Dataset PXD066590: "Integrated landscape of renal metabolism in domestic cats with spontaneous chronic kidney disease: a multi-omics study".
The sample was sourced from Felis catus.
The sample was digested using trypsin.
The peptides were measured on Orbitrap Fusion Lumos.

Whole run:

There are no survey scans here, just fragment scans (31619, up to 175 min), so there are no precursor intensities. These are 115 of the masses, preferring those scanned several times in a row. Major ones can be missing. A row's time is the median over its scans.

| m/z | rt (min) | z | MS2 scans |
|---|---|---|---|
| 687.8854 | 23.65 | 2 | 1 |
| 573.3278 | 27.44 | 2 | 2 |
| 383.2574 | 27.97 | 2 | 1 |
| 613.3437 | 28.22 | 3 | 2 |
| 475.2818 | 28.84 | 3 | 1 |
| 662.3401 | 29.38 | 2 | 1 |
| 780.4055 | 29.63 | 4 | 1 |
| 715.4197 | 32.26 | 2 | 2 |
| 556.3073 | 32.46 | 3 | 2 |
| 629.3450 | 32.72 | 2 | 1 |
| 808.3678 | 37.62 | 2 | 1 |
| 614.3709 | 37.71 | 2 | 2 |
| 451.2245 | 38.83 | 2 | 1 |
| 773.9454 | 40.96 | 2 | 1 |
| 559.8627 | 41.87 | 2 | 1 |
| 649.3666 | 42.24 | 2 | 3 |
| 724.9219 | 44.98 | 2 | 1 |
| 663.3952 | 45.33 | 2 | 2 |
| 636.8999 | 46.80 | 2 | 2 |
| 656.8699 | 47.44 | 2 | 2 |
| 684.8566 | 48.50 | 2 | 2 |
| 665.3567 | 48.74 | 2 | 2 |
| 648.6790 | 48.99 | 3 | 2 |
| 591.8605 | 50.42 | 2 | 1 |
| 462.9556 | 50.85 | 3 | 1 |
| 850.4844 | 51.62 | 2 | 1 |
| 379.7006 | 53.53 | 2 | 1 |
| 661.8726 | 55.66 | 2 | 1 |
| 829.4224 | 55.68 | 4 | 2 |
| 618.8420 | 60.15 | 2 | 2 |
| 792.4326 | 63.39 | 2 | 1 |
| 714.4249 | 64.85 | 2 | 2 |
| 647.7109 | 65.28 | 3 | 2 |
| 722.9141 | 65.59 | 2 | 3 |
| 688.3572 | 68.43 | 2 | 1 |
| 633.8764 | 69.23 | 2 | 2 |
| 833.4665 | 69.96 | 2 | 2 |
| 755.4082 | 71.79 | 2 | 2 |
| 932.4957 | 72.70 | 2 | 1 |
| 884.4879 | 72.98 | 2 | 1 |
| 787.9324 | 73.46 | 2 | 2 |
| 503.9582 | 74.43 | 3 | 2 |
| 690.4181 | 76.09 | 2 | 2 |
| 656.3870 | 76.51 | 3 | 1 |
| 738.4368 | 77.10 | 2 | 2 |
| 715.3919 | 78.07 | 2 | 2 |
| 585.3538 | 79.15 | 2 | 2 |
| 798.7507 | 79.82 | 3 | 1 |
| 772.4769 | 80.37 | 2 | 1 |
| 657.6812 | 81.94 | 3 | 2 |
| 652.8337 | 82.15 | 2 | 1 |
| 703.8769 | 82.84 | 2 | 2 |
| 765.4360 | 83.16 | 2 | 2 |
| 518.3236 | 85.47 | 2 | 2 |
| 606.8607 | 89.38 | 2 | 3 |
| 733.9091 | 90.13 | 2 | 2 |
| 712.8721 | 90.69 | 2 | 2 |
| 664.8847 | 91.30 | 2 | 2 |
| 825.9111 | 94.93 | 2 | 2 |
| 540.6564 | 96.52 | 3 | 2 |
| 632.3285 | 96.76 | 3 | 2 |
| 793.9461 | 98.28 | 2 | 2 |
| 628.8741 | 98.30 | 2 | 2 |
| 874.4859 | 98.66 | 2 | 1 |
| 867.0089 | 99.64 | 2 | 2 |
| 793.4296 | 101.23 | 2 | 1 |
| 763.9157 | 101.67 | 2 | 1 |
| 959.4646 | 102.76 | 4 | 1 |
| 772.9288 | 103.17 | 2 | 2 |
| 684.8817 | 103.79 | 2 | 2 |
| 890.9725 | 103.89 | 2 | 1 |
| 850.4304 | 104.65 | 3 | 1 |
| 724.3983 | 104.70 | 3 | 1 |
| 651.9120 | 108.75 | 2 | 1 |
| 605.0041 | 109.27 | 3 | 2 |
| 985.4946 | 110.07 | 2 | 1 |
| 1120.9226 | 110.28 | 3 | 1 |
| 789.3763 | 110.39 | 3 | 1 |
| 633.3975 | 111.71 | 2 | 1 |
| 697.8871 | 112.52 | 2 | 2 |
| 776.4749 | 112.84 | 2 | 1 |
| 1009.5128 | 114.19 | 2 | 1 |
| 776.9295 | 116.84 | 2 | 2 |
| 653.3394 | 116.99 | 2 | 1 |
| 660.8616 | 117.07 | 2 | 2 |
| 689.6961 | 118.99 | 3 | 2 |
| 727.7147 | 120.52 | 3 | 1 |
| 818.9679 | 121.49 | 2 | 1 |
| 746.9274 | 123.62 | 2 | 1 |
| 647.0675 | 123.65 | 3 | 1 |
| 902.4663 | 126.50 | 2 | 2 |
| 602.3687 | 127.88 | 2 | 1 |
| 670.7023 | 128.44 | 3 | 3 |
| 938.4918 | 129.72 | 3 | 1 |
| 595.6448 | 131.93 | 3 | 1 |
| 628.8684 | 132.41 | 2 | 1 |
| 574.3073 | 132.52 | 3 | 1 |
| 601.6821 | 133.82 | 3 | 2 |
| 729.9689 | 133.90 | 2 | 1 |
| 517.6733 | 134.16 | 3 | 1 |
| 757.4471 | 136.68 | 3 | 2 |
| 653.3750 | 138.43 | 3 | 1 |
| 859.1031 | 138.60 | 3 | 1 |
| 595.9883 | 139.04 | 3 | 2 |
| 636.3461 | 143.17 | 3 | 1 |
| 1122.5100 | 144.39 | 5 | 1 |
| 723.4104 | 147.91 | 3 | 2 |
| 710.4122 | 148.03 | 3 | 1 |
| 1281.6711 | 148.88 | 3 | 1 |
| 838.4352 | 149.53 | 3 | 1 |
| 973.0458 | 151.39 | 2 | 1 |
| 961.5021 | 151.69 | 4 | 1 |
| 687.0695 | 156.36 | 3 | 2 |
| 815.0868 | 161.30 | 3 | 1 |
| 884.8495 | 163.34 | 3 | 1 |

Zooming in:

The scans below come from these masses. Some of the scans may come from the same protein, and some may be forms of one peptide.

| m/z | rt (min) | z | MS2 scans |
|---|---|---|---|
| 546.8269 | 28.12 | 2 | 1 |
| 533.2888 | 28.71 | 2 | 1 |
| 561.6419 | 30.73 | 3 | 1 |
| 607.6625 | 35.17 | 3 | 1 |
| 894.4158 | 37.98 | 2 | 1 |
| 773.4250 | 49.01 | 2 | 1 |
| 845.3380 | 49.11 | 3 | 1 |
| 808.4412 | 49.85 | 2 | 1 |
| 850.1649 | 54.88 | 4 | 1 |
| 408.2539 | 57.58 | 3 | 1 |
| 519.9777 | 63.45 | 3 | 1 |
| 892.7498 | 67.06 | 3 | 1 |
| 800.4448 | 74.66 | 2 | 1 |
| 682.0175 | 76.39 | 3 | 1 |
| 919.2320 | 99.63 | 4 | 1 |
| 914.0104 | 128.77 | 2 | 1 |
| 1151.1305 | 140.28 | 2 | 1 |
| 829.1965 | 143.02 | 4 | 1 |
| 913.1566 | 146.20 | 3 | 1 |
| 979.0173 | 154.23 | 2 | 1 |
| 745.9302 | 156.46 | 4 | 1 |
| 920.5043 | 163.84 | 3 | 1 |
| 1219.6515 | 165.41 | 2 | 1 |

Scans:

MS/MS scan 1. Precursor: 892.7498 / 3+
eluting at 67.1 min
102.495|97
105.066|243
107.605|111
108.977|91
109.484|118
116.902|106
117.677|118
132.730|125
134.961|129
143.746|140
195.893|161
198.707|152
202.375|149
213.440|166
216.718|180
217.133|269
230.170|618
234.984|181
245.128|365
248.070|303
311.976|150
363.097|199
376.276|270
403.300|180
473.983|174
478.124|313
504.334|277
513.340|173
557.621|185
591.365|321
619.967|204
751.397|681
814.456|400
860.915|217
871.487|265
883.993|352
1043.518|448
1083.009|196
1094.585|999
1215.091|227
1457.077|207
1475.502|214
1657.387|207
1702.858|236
Labelled peaks:
y1	376.276
y2	504.334
y3	591.365
y4	751.397
y7	1094.585
y13²⁺	1043.518
y16²⁺	1215.091
b2	248.070
b3	363.097
b4	478.124
cleaved tag	230.170
Peptide call: SC(+57.02)DDIDEC(+57.02)K(+229.16)ETPFVC(+57.02)SQK(+229.16)
Match confidence: 0.99
Close rivals: -

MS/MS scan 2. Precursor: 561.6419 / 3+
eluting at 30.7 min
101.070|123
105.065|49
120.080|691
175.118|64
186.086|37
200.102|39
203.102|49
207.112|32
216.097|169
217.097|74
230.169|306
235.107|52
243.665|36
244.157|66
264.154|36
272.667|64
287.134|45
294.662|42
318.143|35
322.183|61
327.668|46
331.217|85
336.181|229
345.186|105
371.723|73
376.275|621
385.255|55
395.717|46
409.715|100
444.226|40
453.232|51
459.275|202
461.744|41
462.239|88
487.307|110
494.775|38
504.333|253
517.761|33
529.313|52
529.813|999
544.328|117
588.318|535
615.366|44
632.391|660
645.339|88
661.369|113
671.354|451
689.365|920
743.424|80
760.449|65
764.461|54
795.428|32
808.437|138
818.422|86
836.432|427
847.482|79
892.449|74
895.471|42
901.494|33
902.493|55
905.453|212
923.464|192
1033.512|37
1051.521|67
Labelled peaks:
y1	376.275
y2	504.333
y4	632.391
y5	760.449
y6	847.482
b1	331.217
b2	459.275
b3	588.318
b4	689.365
b5	836.432
b6	923.464
b7	1051.521
y2-NH3	487.307
y2-NH3²⁺	244.157
y3-NH3	544.328
y3-NH3²⁺	272.667
y4-NH3	615.366
y5-NH3	743.424
b4-H2O	671.354
b5-H2O	818.422
b6-H2O	905.453
b7-H2O	1033.512
a4	661.369
a5	808.437
a6	895.471
internal-GQ	186.086
internal-QA	200.102
internal-FS-CO	207.112
internal-SQ	216.097
internal-FS-H2O	217.097
internal-FS	235.107
internal-SQA	287.134
immonium Q	101.070
immonium F	120.080
cleaved tag	230.169
Peptide call: (+229.16)-TQETFSQAGQK(+229.16)
Match confidence: 0.99
Close rivals: -

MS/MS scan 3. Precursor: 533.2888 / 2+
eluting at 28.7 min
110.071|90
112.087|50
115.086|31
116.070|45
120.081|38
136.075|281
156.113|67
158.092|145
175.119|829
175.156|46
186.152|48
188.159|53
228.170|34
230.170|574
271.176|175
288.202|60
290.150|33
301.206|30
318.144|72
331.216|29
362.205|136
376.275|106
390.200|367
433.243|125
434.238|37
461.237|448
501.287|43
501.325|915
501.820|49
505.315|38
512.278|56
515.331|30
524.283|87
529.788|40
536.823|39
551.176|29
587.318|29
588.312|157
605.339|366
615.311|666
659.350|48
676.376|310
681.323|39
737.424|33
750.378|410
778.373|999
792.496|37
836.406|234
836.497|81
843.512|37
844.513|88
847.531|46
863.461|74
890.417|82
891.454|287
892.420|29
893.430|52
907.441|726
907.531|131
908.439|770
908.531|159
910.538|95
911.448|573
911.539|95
Labelled peaks:
y1	175.119
y2	288.202
y5	605.339
y6	676.376
b1	390.200
b2	461.237
b4	615.311
b5	778.373
b6	891.454
y1-NH3	158.092
y2-NH3	271.176
y3-NH3	434.238
y5-NH3	588.312
y6-NH3	659.350
a1	362.205
a2	433.243
a4	587.318
a5	750.378
a6	863.461
precursor-H2O²⁺	524.283
internal-PGY	318.144
immonium R-NH3	112.087
immonium Y	136.075
cleaved tag	230.170
Peptide call: (+229.16)-C(+57.02)APGYLR
Match confidence: 0.98
Close rivals: -

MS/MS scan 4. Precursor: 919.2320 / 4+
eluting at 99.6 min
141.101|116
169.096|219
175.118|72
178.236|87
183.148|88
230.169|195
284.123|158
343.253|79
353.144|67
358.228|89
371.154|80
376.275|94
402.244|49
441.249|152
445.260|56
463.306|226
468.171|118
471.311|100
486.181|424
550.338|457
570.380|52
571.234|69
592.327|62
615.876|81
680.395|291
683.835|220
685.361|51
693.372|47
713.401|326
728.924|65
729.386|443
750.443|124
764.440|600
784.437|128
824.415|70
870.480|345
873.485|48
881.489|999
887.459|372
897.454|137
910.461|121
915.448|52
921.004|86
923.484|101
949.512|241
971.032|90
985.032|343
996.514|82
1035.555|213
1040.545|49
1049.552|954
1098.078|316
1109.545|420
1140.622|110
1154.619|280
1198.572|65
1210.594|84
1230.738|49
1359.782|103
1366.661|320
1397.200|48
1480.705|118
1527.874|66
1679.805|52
Labelled peaks:
y1	376.275
y2	463.306
y3	550.338
y4	713.401
y5	784.437
y6	881.489
y6²⁺	441.249
y7	996.514
y9	1198.572
y11	1366.661
y11²⁺	683.835
y20²⁺	1109.545
b1	343.253
b2	471.311
b3	570.380
b6	873.485
b7	1230.738
b7²⁺	615.876
b8	1359.782
b8²⁺	680.395
b9²⁺	728.924
b10	1527.874
b10²⁺	764.440
b12²⁺	870.480
b13²⁺	921.004
b14²⁺	949.512
b15²⁺	985.032
b16²⁺	1049.552
b17²⁺	1098.078
b18²⁺	1154.619
b23²⁺	1397.200
b16-H2O²⁺	1040.545
internal-PA-CO	141.101
internal-PA	169.096
internal-APD	284.123
internal-PDTG	371.154
internal-PADSD	486.181
internal-PDTGAE	571.234
cleaved tag	230.169
Peptide call: (+229.16)-IQVSSEK(+229.16)EPAPDTGAEPIPADSDPAYSSK(+229.16)
Match confidence: 0.99
Close rivals: -

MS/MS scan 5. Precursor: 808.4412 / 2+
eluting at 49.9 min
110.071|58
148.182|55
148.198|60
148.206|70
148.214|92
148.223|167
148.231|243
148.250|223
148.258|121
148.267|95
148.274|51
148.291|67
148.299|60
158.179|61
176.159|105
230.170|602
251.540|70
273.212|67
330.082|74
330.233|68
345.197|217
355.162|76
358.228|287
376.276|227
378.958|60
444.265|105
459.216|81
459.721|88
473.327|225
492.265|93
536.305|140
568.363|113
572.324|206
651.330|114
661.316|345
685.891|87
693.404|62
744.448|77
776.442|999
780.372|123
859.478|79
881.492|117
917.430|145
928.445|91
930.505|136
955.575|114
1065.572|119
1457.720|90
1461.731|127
Labelled peaks:
y1	376.276
b1	345.197
b2	444.265
b3	572.324
b6	859.478
b7	930.505
y6-CH4SO	881.492
precursor-CH4SO²⁺	776.442
cleaved tag	230.170
Peptide call: (+229.16)-DVQVSTAYM(+15.99)K(+229.16)
Match confidence: 0.90
Close rivals: -

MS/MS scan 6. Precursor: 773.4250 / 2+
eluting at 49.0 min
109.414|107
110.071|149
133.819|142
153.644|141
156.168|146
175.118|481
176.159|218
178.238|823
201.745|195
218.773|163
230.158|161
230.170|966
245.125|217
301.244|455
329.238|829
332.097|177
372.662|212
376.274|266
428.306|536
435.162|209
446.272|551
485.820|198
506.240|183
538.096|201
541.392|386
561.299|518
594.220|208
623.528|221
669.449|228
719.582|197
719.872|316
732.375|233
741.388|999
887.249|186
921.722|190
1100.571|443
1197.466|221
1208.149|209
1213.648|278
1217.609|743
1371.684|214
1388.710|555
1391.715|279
Labelled peaks:
y1	175.118
y4	446.272
y5	561.299
y11	1217.609
b1	329.238
b2	428.306
b3	541.392
b4	669.449
b8	1100.571
y2-NH3	245.125
a1	301.244
cleaved tag	230.170
Peptide call: (+229.16)-VVIQSNDDIASR
Match confidence: 0.99
Close rivals: -

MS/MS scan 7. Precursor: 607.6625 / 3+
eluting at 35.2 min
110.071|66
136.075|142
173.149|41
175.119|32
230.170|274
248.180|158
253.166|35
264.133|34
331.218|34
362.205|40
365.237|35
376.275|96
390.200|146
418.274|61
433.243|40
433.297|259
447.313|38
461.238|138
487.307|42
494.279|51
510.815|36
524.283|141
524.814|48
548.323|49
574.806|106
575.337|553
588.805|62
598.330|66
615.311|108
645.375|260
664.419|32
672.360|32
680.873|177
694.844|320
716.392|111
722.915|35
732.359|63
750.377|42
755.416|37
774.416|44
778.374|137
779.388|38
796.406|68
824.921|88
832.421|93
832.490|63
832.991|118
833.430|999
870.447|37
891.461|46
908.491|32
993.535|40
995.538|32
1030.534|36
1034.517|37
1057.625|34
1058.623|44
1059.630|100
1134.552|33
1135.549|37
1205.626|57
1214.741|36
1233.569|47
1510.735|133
Compared with scan 3, the neutral mass is about 755.40 Da heavier. Shared peaks include that scan's b1, b2, b4, b5 and b6.
Labelled peaks:
y1	376.275
y2	433.297
y3	548.323
y4	645.375
y5	774.416
y10²⁺	680.873
y11²⁺	716.392
b1	390.200
b2	461.238
b4	615.311
b5	778.374
b6	891.461
b7²⁺	524.283
b8²⁺	588.805
b10²⁺	694.844
y10-NH3²⁺	672.360
b7-NH3	1030.534
a1	362.205
a2	433.243
a5	750.377
immonium Y	136.075
cleaved tag	230.170
Peptide call: (+229.16)-C(+57.02)APGYLREPDGK(+229.16)
Match confidence: 0.99
Close rivals: -

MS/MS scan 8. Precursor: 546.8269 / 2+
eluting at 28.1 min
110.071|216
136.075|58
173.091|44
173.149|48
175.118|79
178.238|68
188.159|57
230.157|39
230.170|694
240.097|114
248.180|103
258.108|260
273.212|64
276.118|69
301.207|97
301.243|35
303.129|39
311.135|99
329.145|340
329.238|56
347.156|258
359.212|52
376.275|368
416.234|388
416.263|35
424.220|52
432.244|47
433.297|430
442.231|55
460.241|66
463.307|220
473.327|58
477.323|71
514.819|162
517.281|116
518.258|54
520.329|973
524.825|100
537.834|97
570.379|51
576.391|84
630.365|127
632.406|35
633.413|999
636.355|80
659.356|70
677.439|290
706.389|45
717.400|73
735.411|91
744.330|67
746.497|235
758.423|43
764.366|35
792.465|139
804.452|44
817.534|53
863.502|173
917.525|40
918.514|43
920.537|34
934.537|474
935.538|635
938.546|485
Labelled peaks:
y1	376.275
y2	433.297
y3	520.329
y4	633.413
y5	746.497
y6	817.534
b3	276.118
b4	347.156
b5	460.241
b3-H2O	258.108
b4-H2O	329.145
b5-H2O	442.231
a5	432.244
cleaved tag	230.170
Peptide call: SSTAIISGK(+229.16)
Match confidence: 0.99
Close rivals: -

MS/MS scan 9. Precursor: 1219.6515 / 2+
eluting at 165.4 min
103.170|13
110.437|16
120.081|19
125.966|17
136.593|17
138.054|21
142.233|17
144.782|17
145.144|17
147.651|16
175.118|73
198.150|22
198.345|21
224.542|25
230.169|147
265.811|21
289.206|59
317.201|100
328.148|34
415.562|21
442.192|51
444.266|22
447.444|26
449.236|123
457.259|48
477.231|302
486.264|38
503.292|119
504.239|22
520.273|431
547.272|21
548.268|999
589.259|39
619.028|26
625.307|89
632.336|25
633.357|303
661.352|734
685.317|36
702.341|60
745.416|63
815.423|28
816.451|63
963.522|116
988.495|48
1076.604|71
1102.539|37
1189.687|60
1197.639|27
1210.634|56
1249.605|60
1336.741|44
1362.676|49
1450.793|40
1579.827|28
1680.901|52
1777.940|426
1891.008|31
Labelled peaks:
y1	175.118
y4	503.292
y5	632.336
y6	745.416
y7	816.451
y8	963.522
y9	1076.604
y10	1189.687
y11	1336.741
y12	1450.793
y13	1579.827
y14	1680.901
y15	1777.940
y16	1891.008
b1	317.201
b2	477.231
b3	548.268
b4	661.352
b7	988.495
b8	1102.539
b9	1249.605
b10	1362.676
y4-NH3	486.264
a1	289.206
a2	449.236
a3	520.273
a4	633.357
precursor-H2O²⁺	1210.634
internal-PTE	328.148
internal-PTEN	442.192
internal-ENFL	504.239
internal-PTENF	589.259
internal-PTENFL	702.341
immonium F	120.081
cleaved tag	230.169
Peptide call: (+229.16)-SC(+57.02)AIPTENFLIFALENTLR
Match confidence: 0.99
Close rivals: -

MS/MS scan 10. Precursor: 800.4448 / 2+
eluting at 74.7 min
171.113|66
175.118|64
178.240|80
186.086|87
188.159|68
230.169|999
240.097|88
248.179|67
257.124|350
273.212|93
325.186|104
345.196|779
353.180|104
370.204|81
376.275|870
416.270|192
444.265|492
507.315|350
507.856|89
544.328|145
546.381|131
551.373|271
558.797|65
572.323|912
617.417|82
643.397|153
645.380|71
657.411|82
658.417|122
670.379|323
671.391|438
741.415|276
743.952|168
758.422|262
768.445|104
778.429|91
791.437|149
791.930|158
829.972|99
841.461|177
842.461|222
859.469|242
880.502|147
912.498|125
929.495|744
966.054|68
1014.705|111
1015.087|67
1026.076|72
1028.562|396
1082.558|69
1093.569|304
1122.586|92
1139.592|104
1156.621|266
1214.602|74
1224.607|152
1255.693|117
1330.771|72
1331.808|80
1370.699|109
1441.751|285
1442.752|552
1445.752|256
Against scan 5, the neutral mass is about 15.99 Da lighter. Recurring here: scan 5's b1, b2, b3, b6 and y1.
Labelled peaks:
y1	376.275
y2	507.315
y3	670.379
y4	741.415
y5	842.461
y6	929.495
y7	1028.562
y8	1156.621
y9	1255.693
b1	345.196
b2	444.265
b3	572.323
b4	671.391
b5	758.422
b6	859.469
b8	1093.569
b9	1224.607
y8-NH3	1139.592
b6-H2O	841.461
b7-H2O	912.498
a2	416.270
a3	544.328
a4	643.397
precursor-H2O²⁺	791.437
precursor-NH3²⁺	791.930
cleaved tag	230.169
Peptide call: (+229.16)-DVQVSTAYMK(+229.16)
Match confidence: 0.99
Close rivals: -

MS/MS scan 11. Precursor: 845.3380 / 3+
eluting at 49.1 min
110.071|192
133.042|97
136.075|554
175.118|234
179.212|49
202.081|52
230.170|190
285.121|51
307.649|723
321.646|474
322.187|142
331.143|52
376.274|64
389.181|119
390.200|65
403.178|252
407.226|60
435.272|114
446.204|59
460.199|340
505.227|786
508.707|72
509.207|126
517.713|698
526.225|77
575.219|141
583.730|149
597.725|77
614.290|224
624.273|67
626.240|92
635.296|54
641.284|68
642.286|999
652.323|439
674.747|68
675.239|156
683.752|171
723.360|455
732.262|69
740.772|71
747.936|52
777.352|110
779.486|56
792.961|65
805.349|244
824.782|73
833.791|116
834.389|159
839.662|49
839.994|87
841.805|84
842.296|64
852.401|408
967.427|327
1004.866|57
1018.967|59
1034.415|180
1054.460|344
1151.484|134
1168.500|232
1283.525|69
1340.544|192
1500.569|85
Labelled peaks:
y1	175.118
y2	322.187
y3	435.272
y5	652.323
y6	723.360
y7	852.401
y8	967.427
y9	1054.460
y10	1168.500
y11	1283.525
y12	1340.544
y13	1500.569
b1	390.200
b2	505.227
b3	642.286
b3²⁺	321.646
b4	805.349
b4²⁺	403.178
b5²⁺	460.199
b6	1034.415
b6²⁺	517.713
b7²⁺	597.725
b8²⁺	626.240
b9²⁺	683.752
b10²⁺	740.772
b12²⁺	841.805
y5-NH3	635.296
y7-H2O	834.389
y10-NH3	1151.484
b3-H2O	624.273
b6-H2O²⁺	508.707
b9-H2O²⁺	674.747
b9-NH3²⁺	675.239
b10-NH3²⁺	732.262
a3	614.290
a4	777.352
precursor-NH3³⁺	839.662
internal-NS	202.081
internal-GC(+57.02)L	331.143
immonium H	110.071
immonium C(cam)	133.042
immonium Y	136.075
cleaved tag	230.170
precursor-NH3³⁺ iso1	839.994
Peptide call: (+229.16)-C(+57.02)DHYNDC(+57.02)GDNSDEAGC(+57.02)LFR
Match confidence: 0.99
Close rivals: -

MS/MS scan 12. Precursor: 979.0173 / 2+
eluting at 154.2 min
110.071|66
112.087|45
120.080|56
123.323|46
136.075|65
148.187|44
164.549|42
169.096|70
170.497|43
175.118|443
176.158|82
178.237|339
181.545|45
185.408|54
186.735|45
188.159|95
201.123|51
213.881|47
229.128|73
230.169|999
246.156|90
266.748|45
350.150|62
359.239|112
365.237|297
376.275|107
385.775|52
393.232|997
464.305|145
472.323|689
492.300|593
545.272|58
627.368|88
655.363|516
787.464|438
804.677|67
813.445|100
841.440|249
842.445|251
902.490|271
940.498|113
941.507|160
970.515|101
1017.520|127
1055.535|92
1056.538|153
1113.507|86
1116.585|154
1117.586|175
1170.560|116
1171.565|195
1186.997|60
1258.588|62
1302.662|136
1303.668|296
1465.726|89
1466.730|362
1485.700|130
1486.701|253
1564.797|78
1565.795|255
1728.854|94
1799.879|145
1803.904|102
Labelled peaks:
y1	175.118
y2	246.156
y3	359.239
y4	472.323
y7	787.464
y8	902.490
y9	1017.520
y10	1116.585
y11	1302.662
y12	1465.726
y13	1564.797
b1	393.232
b2	492.300
b3	655.363
b4	841.440
b6	1055.535
b7	1170.560
b10	1485.700
y2-NH3	229.128
a1	365.237
a2	464.305
a3	627.368
a4	813.445
internal-SL	201.123
internal-YW	350.150
immonium R-NH3	112.087
immonium Y	136.075
cleaved tag	230.169
b4 iso1	842.445
y10 iso1	1117.586
Peptide call: (+229.16)-YVYWVDDSLDIIAR
Match confidence: 0.99
Close rivals: -

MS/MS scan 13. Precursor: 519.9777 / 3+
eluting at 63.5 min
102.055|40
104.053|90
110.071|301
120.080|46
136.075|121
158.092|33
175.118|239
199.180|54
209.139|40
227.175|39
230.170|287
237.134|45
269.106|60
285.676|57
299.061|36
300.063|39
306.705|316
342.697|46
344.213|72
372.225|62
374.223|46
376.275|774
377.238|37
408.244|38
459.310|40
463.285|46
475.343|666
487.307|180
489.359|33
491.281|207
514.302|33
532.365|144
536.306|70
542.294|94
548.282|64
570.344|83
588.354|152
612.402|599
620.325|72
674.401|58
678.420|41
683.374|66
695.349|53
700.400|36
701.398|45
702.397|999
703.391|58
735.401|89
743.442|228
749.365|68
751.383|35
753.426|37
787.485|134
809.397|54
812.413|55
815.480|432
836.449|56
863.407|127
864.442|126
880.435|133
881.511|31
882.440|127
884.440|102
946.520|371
Labelled peaks:
y1	376.275
y2	475.343
y3	612.402
y3²⁺	306.705
y4	743.442
y4²⁺	372.225
y7²⁺	536.306
b2	374.223
b3	487.307
b4	588.354
b5	702.397
b6	815.480
b7	946.520
b8²⁺	542.294
b4-H2O	570.344
a3	459.310
a5	674.401
a6	787.485
precursor-NH3³⁺	514.302
internal-HV-CO	209.139
internal-HV	237.134
internal-MH	269.106
immonium M	104.053
immonium H	110.071
cleaved tag	230.170
Peptide call: (+229.16)-SGITNIMHVK(+229.16)
Match confidence: 0.99
Close rivals: -

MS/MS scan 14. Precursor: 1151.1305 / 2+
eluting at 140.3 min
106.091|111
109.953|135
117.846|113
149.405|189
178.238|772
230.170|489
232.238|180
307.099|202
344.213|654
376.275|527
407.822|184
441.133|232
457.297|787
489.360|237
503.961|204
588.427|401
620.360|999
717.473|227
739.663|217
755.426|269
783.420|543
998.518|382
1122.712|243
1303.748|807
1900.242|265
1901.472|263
Labelled peaks:
y1	376.275
y2	489.360
y3	588.427
y4	717.473
y10	1303.748
b1	344.213
b2	457.297
b3	620.360
b4	783.420
b6	998.518
a4	755.426
cleaved tag	230.170
Peptide call: (+229.16)-NLYYTNPGTMSIEVLK(+229.16)
Match confidence: 0.99
Close rivals: -

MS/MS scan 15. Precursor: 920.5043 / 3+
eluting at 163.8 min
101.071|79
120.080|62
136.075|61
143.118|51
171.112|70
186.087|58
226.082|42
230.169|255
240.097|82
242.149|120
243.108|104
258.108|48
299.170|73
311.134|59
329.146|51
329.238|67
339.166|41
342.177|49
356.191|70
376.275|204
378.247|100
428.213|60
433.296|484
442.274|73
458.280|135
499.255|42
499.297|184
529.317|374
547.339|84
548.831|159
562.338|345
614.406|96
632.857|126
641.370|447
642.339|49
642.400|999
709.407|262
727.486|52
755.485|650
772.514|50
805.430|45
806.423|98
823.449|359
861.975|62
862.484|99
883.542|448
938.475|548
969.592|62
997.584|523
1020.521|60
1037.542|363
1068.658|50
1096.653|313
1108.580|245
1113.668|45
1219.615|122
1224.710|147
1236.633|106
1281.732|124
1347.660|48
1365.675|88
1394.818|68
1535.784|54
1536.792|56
Labelled peaks:
y1	376.275
y2	433.296
y3	562.338
y4	709.407
y5	823.449
y6	938.475
y7	1037.542
y8	1108.580
y9	1236.633
y10	1365.675
y12	1535.784
b1	329.238
b2	458.280
b3	529.317
b4	642.400
b5	755.485
b6	883.542
b7	997.584
b8	1096.653
b9	1224.710
b10	1281.732
b11	1394.818
y5-NH3	806.423
y7-NH3	1020.521
y9-NH3	1219.615
y10-H2O	1347.660
a4	614.406
a5	727.486
a7	969.592
a8	1068.658
internal-GL-CO	143.118
internal-GL	171.112
internal-QG	186.087
internal-EQ-H2O	240.097
internal-LQ	242.149
internal-QN	243.108
internal-EQ	258.108
internal-QGL	299.170
internal-EQA-H2O	311.134
internal-EQA	329.146
internal-QNV	342.177
internal-LQN	356.191
internal-QGLE	428.213
immonium Q	101.071
immonium F	120.080
cleaved tag	230.169
y12 iso1	1536.792
Peptide call: (+229.16)-VEAILQNVQGLEQAVDNFEGK(+229.16)
Match confidence: 0.99
Close rivals: -

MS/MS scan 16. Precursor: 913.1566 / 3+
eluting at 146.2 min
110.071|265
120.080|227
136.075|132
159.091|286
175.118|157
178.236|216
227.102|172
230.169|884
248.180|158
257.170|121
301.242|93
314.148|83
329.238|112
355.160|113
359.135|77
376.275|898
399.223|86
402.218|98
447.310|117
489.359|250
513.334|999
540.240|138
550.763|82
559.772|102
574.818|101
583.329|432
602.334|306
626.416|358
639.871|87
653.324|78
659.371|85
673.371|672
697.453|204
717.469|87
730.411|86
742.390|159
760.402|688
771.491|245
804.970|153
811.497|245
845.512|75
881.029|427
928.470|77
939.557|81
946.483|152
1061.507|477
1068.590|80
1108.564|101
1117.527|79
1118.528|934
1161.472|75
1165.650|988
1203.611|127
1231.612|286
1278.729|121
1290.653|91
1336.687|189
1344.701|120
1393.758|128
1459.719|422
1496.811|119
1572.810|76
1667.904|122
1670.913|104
Labelled peaks:
y1	376.275
y2	513.334
y2²⁺	257.170
y3	626.416
y4	697.453
y5	811.497
y6	939.557
y7	1068.590
y8	1165.650
y8²⁺	583.329
y9	1278.729
y9²⁺	639.871
y10	1393.758
b2	402.218
b4	602.334
b5	673.371
b6	760.402
b7	946.483
b8	1061.507
b9	1118.528
b10	1231.612
b11	1344.701
b12	1459.719
b13	1572.810
y8-NH3²⁺	574.818
b6-H2O	742.390
b7-H2O	928.470
a10	1203.611
internal-PE	227.102
internal-QNA	314.148
internal-PEQ	355.160
internal-WDG	359.135
internal-DGIL	399.223
internal-PEQNA	540.240
internal-PEQNAI	653.324
immonium H	110.071
immonium W	159.091
cleaved tag	230.169
Peptide call: (+229.16)-GDSLASWDGILDLPEQNAIHK(+229.16)
Match confidence: 0.99
Close rivals: -

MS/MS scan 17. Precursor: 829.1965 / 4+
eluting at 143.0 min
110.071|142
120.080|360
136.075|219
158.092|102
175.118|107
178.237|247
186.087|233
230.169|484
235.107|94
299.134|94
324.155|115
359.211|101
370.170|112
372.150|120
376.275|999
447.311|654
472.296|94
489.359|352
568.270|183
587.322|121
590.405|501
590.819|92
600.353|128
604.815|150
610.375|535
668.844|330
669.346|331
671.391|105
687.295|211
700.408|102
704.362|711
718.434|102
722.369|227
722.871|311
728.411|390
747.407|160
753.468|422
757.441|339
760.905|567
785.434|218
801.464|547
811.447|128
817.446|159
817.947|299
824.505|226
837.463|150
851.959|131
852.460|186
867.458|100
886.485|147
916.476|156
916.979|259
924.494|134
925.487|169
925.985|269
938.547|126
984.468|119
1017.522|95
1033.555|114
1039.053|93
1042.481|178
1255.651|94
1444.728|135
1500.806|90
Labelled peaks:
y1	376.275
y2	489.359
y3	590.405
y4	753.468
y5	824.505
y6	938.547
b3	587.322
b4	700.408
b5	837.463
b6	924.494
b8²⁺	604.815
b9²⁺	668.844
b10²⁺	704.362
b11²⁺	760.905
b12²⁺	817.446
b14²⁺	925.487
b16²⁺	1039.053
b13-H2O²⁺	851.959
b14-H2O²⁺	916.476
internal-NA-CO	158.092
internal-NA	186.087
internal-AY	235.107
internal-NPS	299.134
internal-PSNA	370.170
immonium H	110.071
immonium F	120.080
immonium Y	136.075
cleaved tag	230.169
b9²⁺ iso1	669.346
b12²⁺ iso1	817.947
b13-H2O²⁺ iso1	852.460
b14-H2O²⁺ iso1	916.979
b14²⁺ iso1	925.985
Peptide call: (+229.16)-VEEIHSHFQALISEINNPSNAYTLK(+229.16) isolated at M+1
Match confidence: 0.98
Close rivals: -

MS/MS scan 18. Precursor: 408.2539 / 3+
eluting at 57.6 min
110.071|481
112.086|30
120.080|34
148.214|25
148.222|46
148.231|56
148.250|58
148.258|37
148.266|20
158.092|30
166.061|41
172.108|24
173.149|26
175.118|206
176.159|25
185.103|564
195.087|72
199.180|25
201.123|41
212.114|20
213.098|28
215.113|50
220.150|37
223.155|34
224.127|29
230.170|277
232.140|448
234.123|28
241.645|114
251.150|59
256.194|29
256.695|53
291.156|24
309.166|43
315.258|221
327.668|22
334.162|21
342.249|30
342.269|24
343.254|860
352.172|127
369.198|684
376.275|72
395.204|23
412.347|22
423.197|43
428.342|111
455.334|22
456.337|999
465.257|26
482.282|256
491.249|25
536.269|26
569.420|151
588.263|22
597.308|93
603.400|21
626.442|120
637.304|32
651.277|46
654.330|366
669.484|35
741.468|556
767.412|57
Labelled peaks:
y1	175.118
y2	232.140
y3	369.198
y3²⁺	185.103
y4	482.282
y4²⁺	241.645
y5	597.308
y6	654.330
y6²⁺	327.668
y7	767.412
b1	343.254
b2	456.337
b3	569.420
b4	626.442
b5	741.468
y1-NH3	158.092
y2-NH3	215.113
y3-NH3	352.172
y4-NH3	465.257
y6-NH3	637.304
a1	315.258
a2	428.342
internal-HG	195.087
internal-IH-CO	223.155
internal-IH	251.150
internal-GDIH	423.197
immonium H	110.071
immonium R-NH3	112.086
cleaved tag	230.170
Peptide call: (+229.16)-LLIGDIHGR
Match confidence: 0.99
Close rivals: -

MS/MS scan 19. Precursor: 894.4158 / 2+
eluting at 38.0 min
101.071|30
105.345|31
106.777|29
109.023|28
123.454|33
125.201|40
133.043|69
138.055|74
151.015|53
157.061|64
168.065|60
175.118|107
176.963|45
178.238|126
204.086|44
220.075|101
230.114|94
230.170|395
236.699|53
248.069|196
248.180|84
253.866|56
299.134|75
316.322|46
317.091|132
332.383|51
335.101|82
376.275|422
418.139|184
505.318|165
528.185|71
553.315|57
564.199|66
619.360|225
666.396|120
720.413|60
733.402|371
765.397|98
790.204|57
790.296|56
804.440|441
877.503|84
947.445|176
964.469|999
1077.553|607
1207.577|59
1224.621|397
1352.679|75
Labelled peaks:
y1	376.275
y2	505.318
y3	619.360
y4	733.402
y5	804.440
y6	964.469
y7	1077.553
y8	1224.621
y9	1352.679
b2	248.069
b3	335.101
y6-NH3	947.445
b3-H2O	317.091
b4-H2O	418.139
a1	133.043
a2	220.075
internal-TQ	230.114
immonium Q	101.071
cleaved tag	230.170
Peptide call: C(+57.02)SSTQFLC(+57.02)ANNEK(+229.16)
Match confidence: 0.99
Close rivals: -

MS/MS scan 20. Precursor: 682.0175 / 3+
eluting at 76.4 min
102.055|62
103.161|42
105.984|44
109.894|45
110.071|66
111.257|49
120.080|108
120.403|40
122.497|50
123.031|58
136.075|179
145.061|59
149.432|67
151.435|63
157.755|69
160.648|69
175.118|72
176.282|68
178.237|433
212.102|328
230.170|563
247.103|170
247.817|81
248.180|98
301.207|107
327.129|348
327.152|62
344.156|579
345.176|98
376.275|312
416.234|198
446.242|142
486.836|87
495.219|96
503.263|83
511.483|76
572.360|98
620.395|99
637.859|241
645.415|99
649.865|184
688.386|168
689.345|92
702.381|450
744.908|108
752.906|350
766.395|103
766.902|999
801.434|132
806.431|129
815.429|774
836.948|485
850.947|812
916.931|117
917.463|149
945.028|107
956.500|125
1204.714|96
Labelled peaks:
y2	247.103
y3	344.156
b1	301.207
b2	416.234
b3	503.263
b4	689.345
b6	917.463
b7²⁺	637.859
b8²⁺	702.381
b9²⁺	766.902
b10²⁺	815.429
b11²⁺	850.947
b13²⁺	956.500
y3-NH3	327.129
y5-NH3	495.219
b10-H2O²⁺	806.431
internal-PN	212.102
immonium E	102.055
cleaved tag	230.170
Peptide call: (+229.16)-ADSWVEK(+229.16)EEPAPNN
Match confidence: 0.99
Close rivals: -

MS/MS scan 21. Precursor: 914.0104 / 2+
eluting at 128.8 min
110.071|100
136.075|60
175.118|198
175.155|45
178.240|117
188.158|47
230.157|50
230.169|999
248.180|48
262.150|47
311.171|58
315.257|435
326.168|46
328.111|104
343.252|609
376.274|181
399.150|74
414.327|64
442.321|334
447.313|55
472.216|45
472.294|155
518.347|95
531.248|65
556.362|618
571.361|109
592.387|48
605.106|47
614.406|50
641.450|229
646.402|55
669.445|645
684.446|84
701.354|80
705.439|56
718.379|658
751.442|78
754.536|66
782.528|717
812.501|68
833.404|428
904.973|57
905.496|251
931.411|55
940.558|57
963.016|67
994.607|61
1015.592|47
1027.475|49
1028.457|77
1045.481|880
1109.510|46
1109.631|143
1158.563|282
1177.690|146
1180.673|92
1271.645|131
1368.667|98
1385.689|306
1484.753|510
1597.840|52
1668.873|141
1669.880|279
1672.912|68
Labelled peaks:
y1	175.118
y7	718.379
y8	833.404
y10	1045.481
y11	1158.563
y12	1271.645
y13	1385.689
y14	1484.753
b1	343.252
b2	442.321
b3	556.362
b4	669.445
b5	782.528
b7	994.607
b8	1109.631
b9	1180.673
y5-NH3	531.248
y7-NH3	701.354
y9-NH3	931.411
y10-H2O	1027.475
y10-NH3	1028.457
y13-NH3	1368.667
a1	315.257
a2	414.327
a4	641.450
a5	754.536
precursor-NH3²⁺	905.496
internal-LPD	326.168
internal-PDD	328.111
internal-PDDA	399.150
cleaved tag	230.169
Peptide call: (+229.16)-IVNLLPDDAVNSATR
Match confidence: 0.99
Close rivals: -

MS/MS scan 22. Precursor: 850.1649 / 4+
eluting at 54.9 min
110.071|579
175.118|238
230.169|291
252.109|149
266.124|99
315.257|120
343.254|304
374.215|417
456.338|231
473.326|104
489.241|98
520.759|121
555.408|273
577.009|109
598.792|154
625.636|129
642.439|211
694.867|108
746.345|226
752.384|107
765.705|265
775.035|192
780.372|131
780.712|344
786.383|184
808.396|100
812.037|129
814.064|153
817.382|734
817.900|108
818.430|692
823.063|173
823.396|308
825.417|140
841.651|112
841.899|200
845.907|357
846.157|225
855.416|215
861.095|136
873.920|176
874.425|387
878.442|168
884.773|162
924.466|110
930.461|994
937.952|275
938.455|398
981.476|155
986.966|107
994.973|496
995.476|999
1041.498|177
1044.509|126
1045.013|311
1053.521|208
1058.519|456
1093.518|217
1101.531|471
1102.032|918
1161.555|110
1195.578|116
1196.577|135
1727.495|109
Labelled peaks: none made
Peptide call: no reliable match
Part of the spectrum fits: (+229.16)-LLVSMC(+57.02)QGNRDENQNVNHQLAQEDAQR/4 at m/z 849.91, with y1 175.118, y3 374.215, b2 456.338, y4 489.241, b3 555.408, b4 642.439, y6 746.345, y7 817.382, y8 930.461, y9 1058.519, y10 1195.578

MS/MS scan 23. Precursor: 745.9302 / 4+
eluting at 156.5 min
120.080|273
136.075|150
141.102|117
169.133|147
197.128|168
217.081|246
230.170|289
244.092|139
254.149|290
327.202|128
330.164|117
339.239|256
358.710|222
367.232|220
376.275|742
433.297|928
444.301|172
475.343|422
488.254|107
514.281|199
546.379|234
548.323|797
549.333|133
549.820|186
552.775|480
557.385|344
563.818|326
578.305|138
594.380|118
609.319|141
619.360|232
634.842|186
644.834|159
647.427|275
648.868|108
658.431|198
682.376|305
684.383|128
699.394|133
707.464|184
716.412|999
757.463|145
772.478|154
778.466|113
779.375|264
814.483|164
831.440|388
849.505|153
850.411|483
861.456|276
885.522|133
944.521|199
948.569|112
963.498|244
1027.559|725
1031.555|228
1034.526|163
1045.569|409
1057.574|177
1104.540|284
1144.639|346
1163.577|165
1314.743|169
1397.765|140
Labelled peaks:
y1	376.275
y2	433.297
y3	548.323
y4	619.360
y5	716.412
y5²⁺	358.710
y6	831.440
y8	1031.555
y12²⁺	699.394
b2	444.301
b3	557.385
b4	658.431
b5	772.478
b7	944.521
b8	1045.569
b9	1144.639
b11	1314.743
y9-H2O²⁺	563.818
b8-H2O	1027.559
internal-PV-CO	169.133
internal-PV	197.128
internal-AN(+0.98)G	244.092
internal-PVG	254.149
internal-LGVG	327.202
internal-VGIP	367.232
cleaved tag	230.170
Peptide call: (+229.16)-TLITNDGTVLGVGIPVGITVDPAN(+0.98)GK(+229.16)
Match confidence: 0.99
Close rivals: -

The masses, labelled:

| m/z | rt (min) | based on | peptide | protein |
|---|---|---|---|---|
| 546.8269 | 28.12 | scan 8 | SSTAIISGK(+229.16) | LRP2 |
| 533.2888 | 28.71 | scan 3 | (+229.16)-C(+57.02)APGYLR | LRP2 |
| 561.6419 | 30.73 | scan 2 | (+229.16)-TQETFSQAGQK(+229.16) | TPD52L2 |
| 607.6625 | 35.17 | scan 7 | (+229.16)-C(+57.02)APGYLREPDGK(+229.16) | LRP2 |
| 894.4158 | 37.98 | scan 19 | C(+57.02)SSTQFLC(+57.02)ANNEK(+229.16) | LRP2 |
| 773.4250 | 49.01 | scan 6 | (+229.16)-VVIQSNDDIASR | USP9X |
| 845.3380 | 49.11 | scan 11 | (+229.16)-C(+57.02)DHYNDC(+57.02)GDNSDEAGC(+57.02)LFR | LRP2 |
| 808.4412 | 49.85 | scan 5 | (+229.16)-DVQVSTAYM(+15.99)K(+229.16) | TPD52L2 |
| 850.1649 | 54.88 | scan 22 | unlabelled | - |
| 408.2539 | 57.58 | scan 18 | (+229.16)-LLIGDIHGR | LRP2 |
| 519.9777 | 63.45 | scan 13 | (+229.16)-SGITNIMHVK(+229.16) | LRP2 |
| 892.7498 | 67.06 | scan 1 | SC(+57.02)DDIDEC(+57.02)K(+229.16)ETPFVC(+57.02)SQK(+229.16) | LRP2 |
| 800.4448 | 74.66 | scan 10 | (+229.16)-DVQVSTAYMK(+229.16) | TPD52L2 |
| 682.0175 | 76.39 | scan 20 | (+229.16)-ADSWVEK(+229.16)EEPAPNN | CCAR2 |
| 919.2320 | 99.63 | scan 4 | (+229.16)-IQVSSEK(+229.16)EPAPDTGAEPIPADSDPAYSSK(+229.16) | CCAR2 |
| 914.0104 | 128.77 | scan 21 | (+229.16)-IVNLLPDDAVNSATR | SERPINB10 |
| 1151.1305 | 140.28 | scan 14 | (+229.16)-NLYYTNPGTMSIEVLK(+229.16) | LRP2 |
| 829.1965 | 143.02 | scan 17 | (+229.16)-VEEIHSHFQALISEINNPSNAYTLK(+229.16) isolated at M+1 | SERPINB10 |
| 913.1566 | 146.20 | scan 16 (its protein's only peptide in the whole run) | (+229.16)-GDSLASWDGILDLPEQNAIHK(+229.16) | TBC1D23 (rests on one peptide) |
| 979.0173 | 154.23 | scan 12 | (+229.16)-YVYWVDDSLDIIAR | LRP2 |
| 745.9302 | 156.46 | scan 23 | (+229.16)-TLITNDGTVLGVGIPVGITVDPAN(+0.98)GK(+229.16) | LRP2 |
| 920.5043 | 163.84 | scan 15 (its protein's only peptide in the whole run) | (+229.16)-VEAILQNVQGLEQAVDNFEGK(+229.16) | BAG3 (rests on one peptide) |
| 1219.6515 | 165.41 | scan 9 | (+229.16)-SC(+57.02)AIPTENFLIFALENTLR | LRP2 |

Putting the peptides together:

- Scans 1, 3, 7, 8, 9, 11, 12, 13, 14, 18, 19 and 23: 12 peptides of EGF-like domain-containing protein (LRP2, A0ABI8A380). These scans cover residues 404-412, 950-959, 1837-1852, 1862-1887, 2248-2261, 2382-2400, 2458-2466, 2760-2778, 3149-3166, 3178-3189 and 3512-3524 of its 4651 residues.
- Scans 2, 5 and 10: 2 peptides of TPD52 like 2 (TPD52L2, A0ABI7WT49). These scans cover residues 99-108 and 129-139 of its 220 residues.
- Scans 4 and 20: 2 peptides of DBC1/CARP1 catalytically inactive NUDIX hydrolase domain-containing protein (CCAR2, A0ABI8A8M2). These scans cover residues 281-309 and 905-918 of its 918 residues.
- Scans 17 and 21: 2 peptides of Serpin B10 (SERPINB10, A0ABI7X796). These scans cover residues 84-108 and 165-179 of its 396 residues.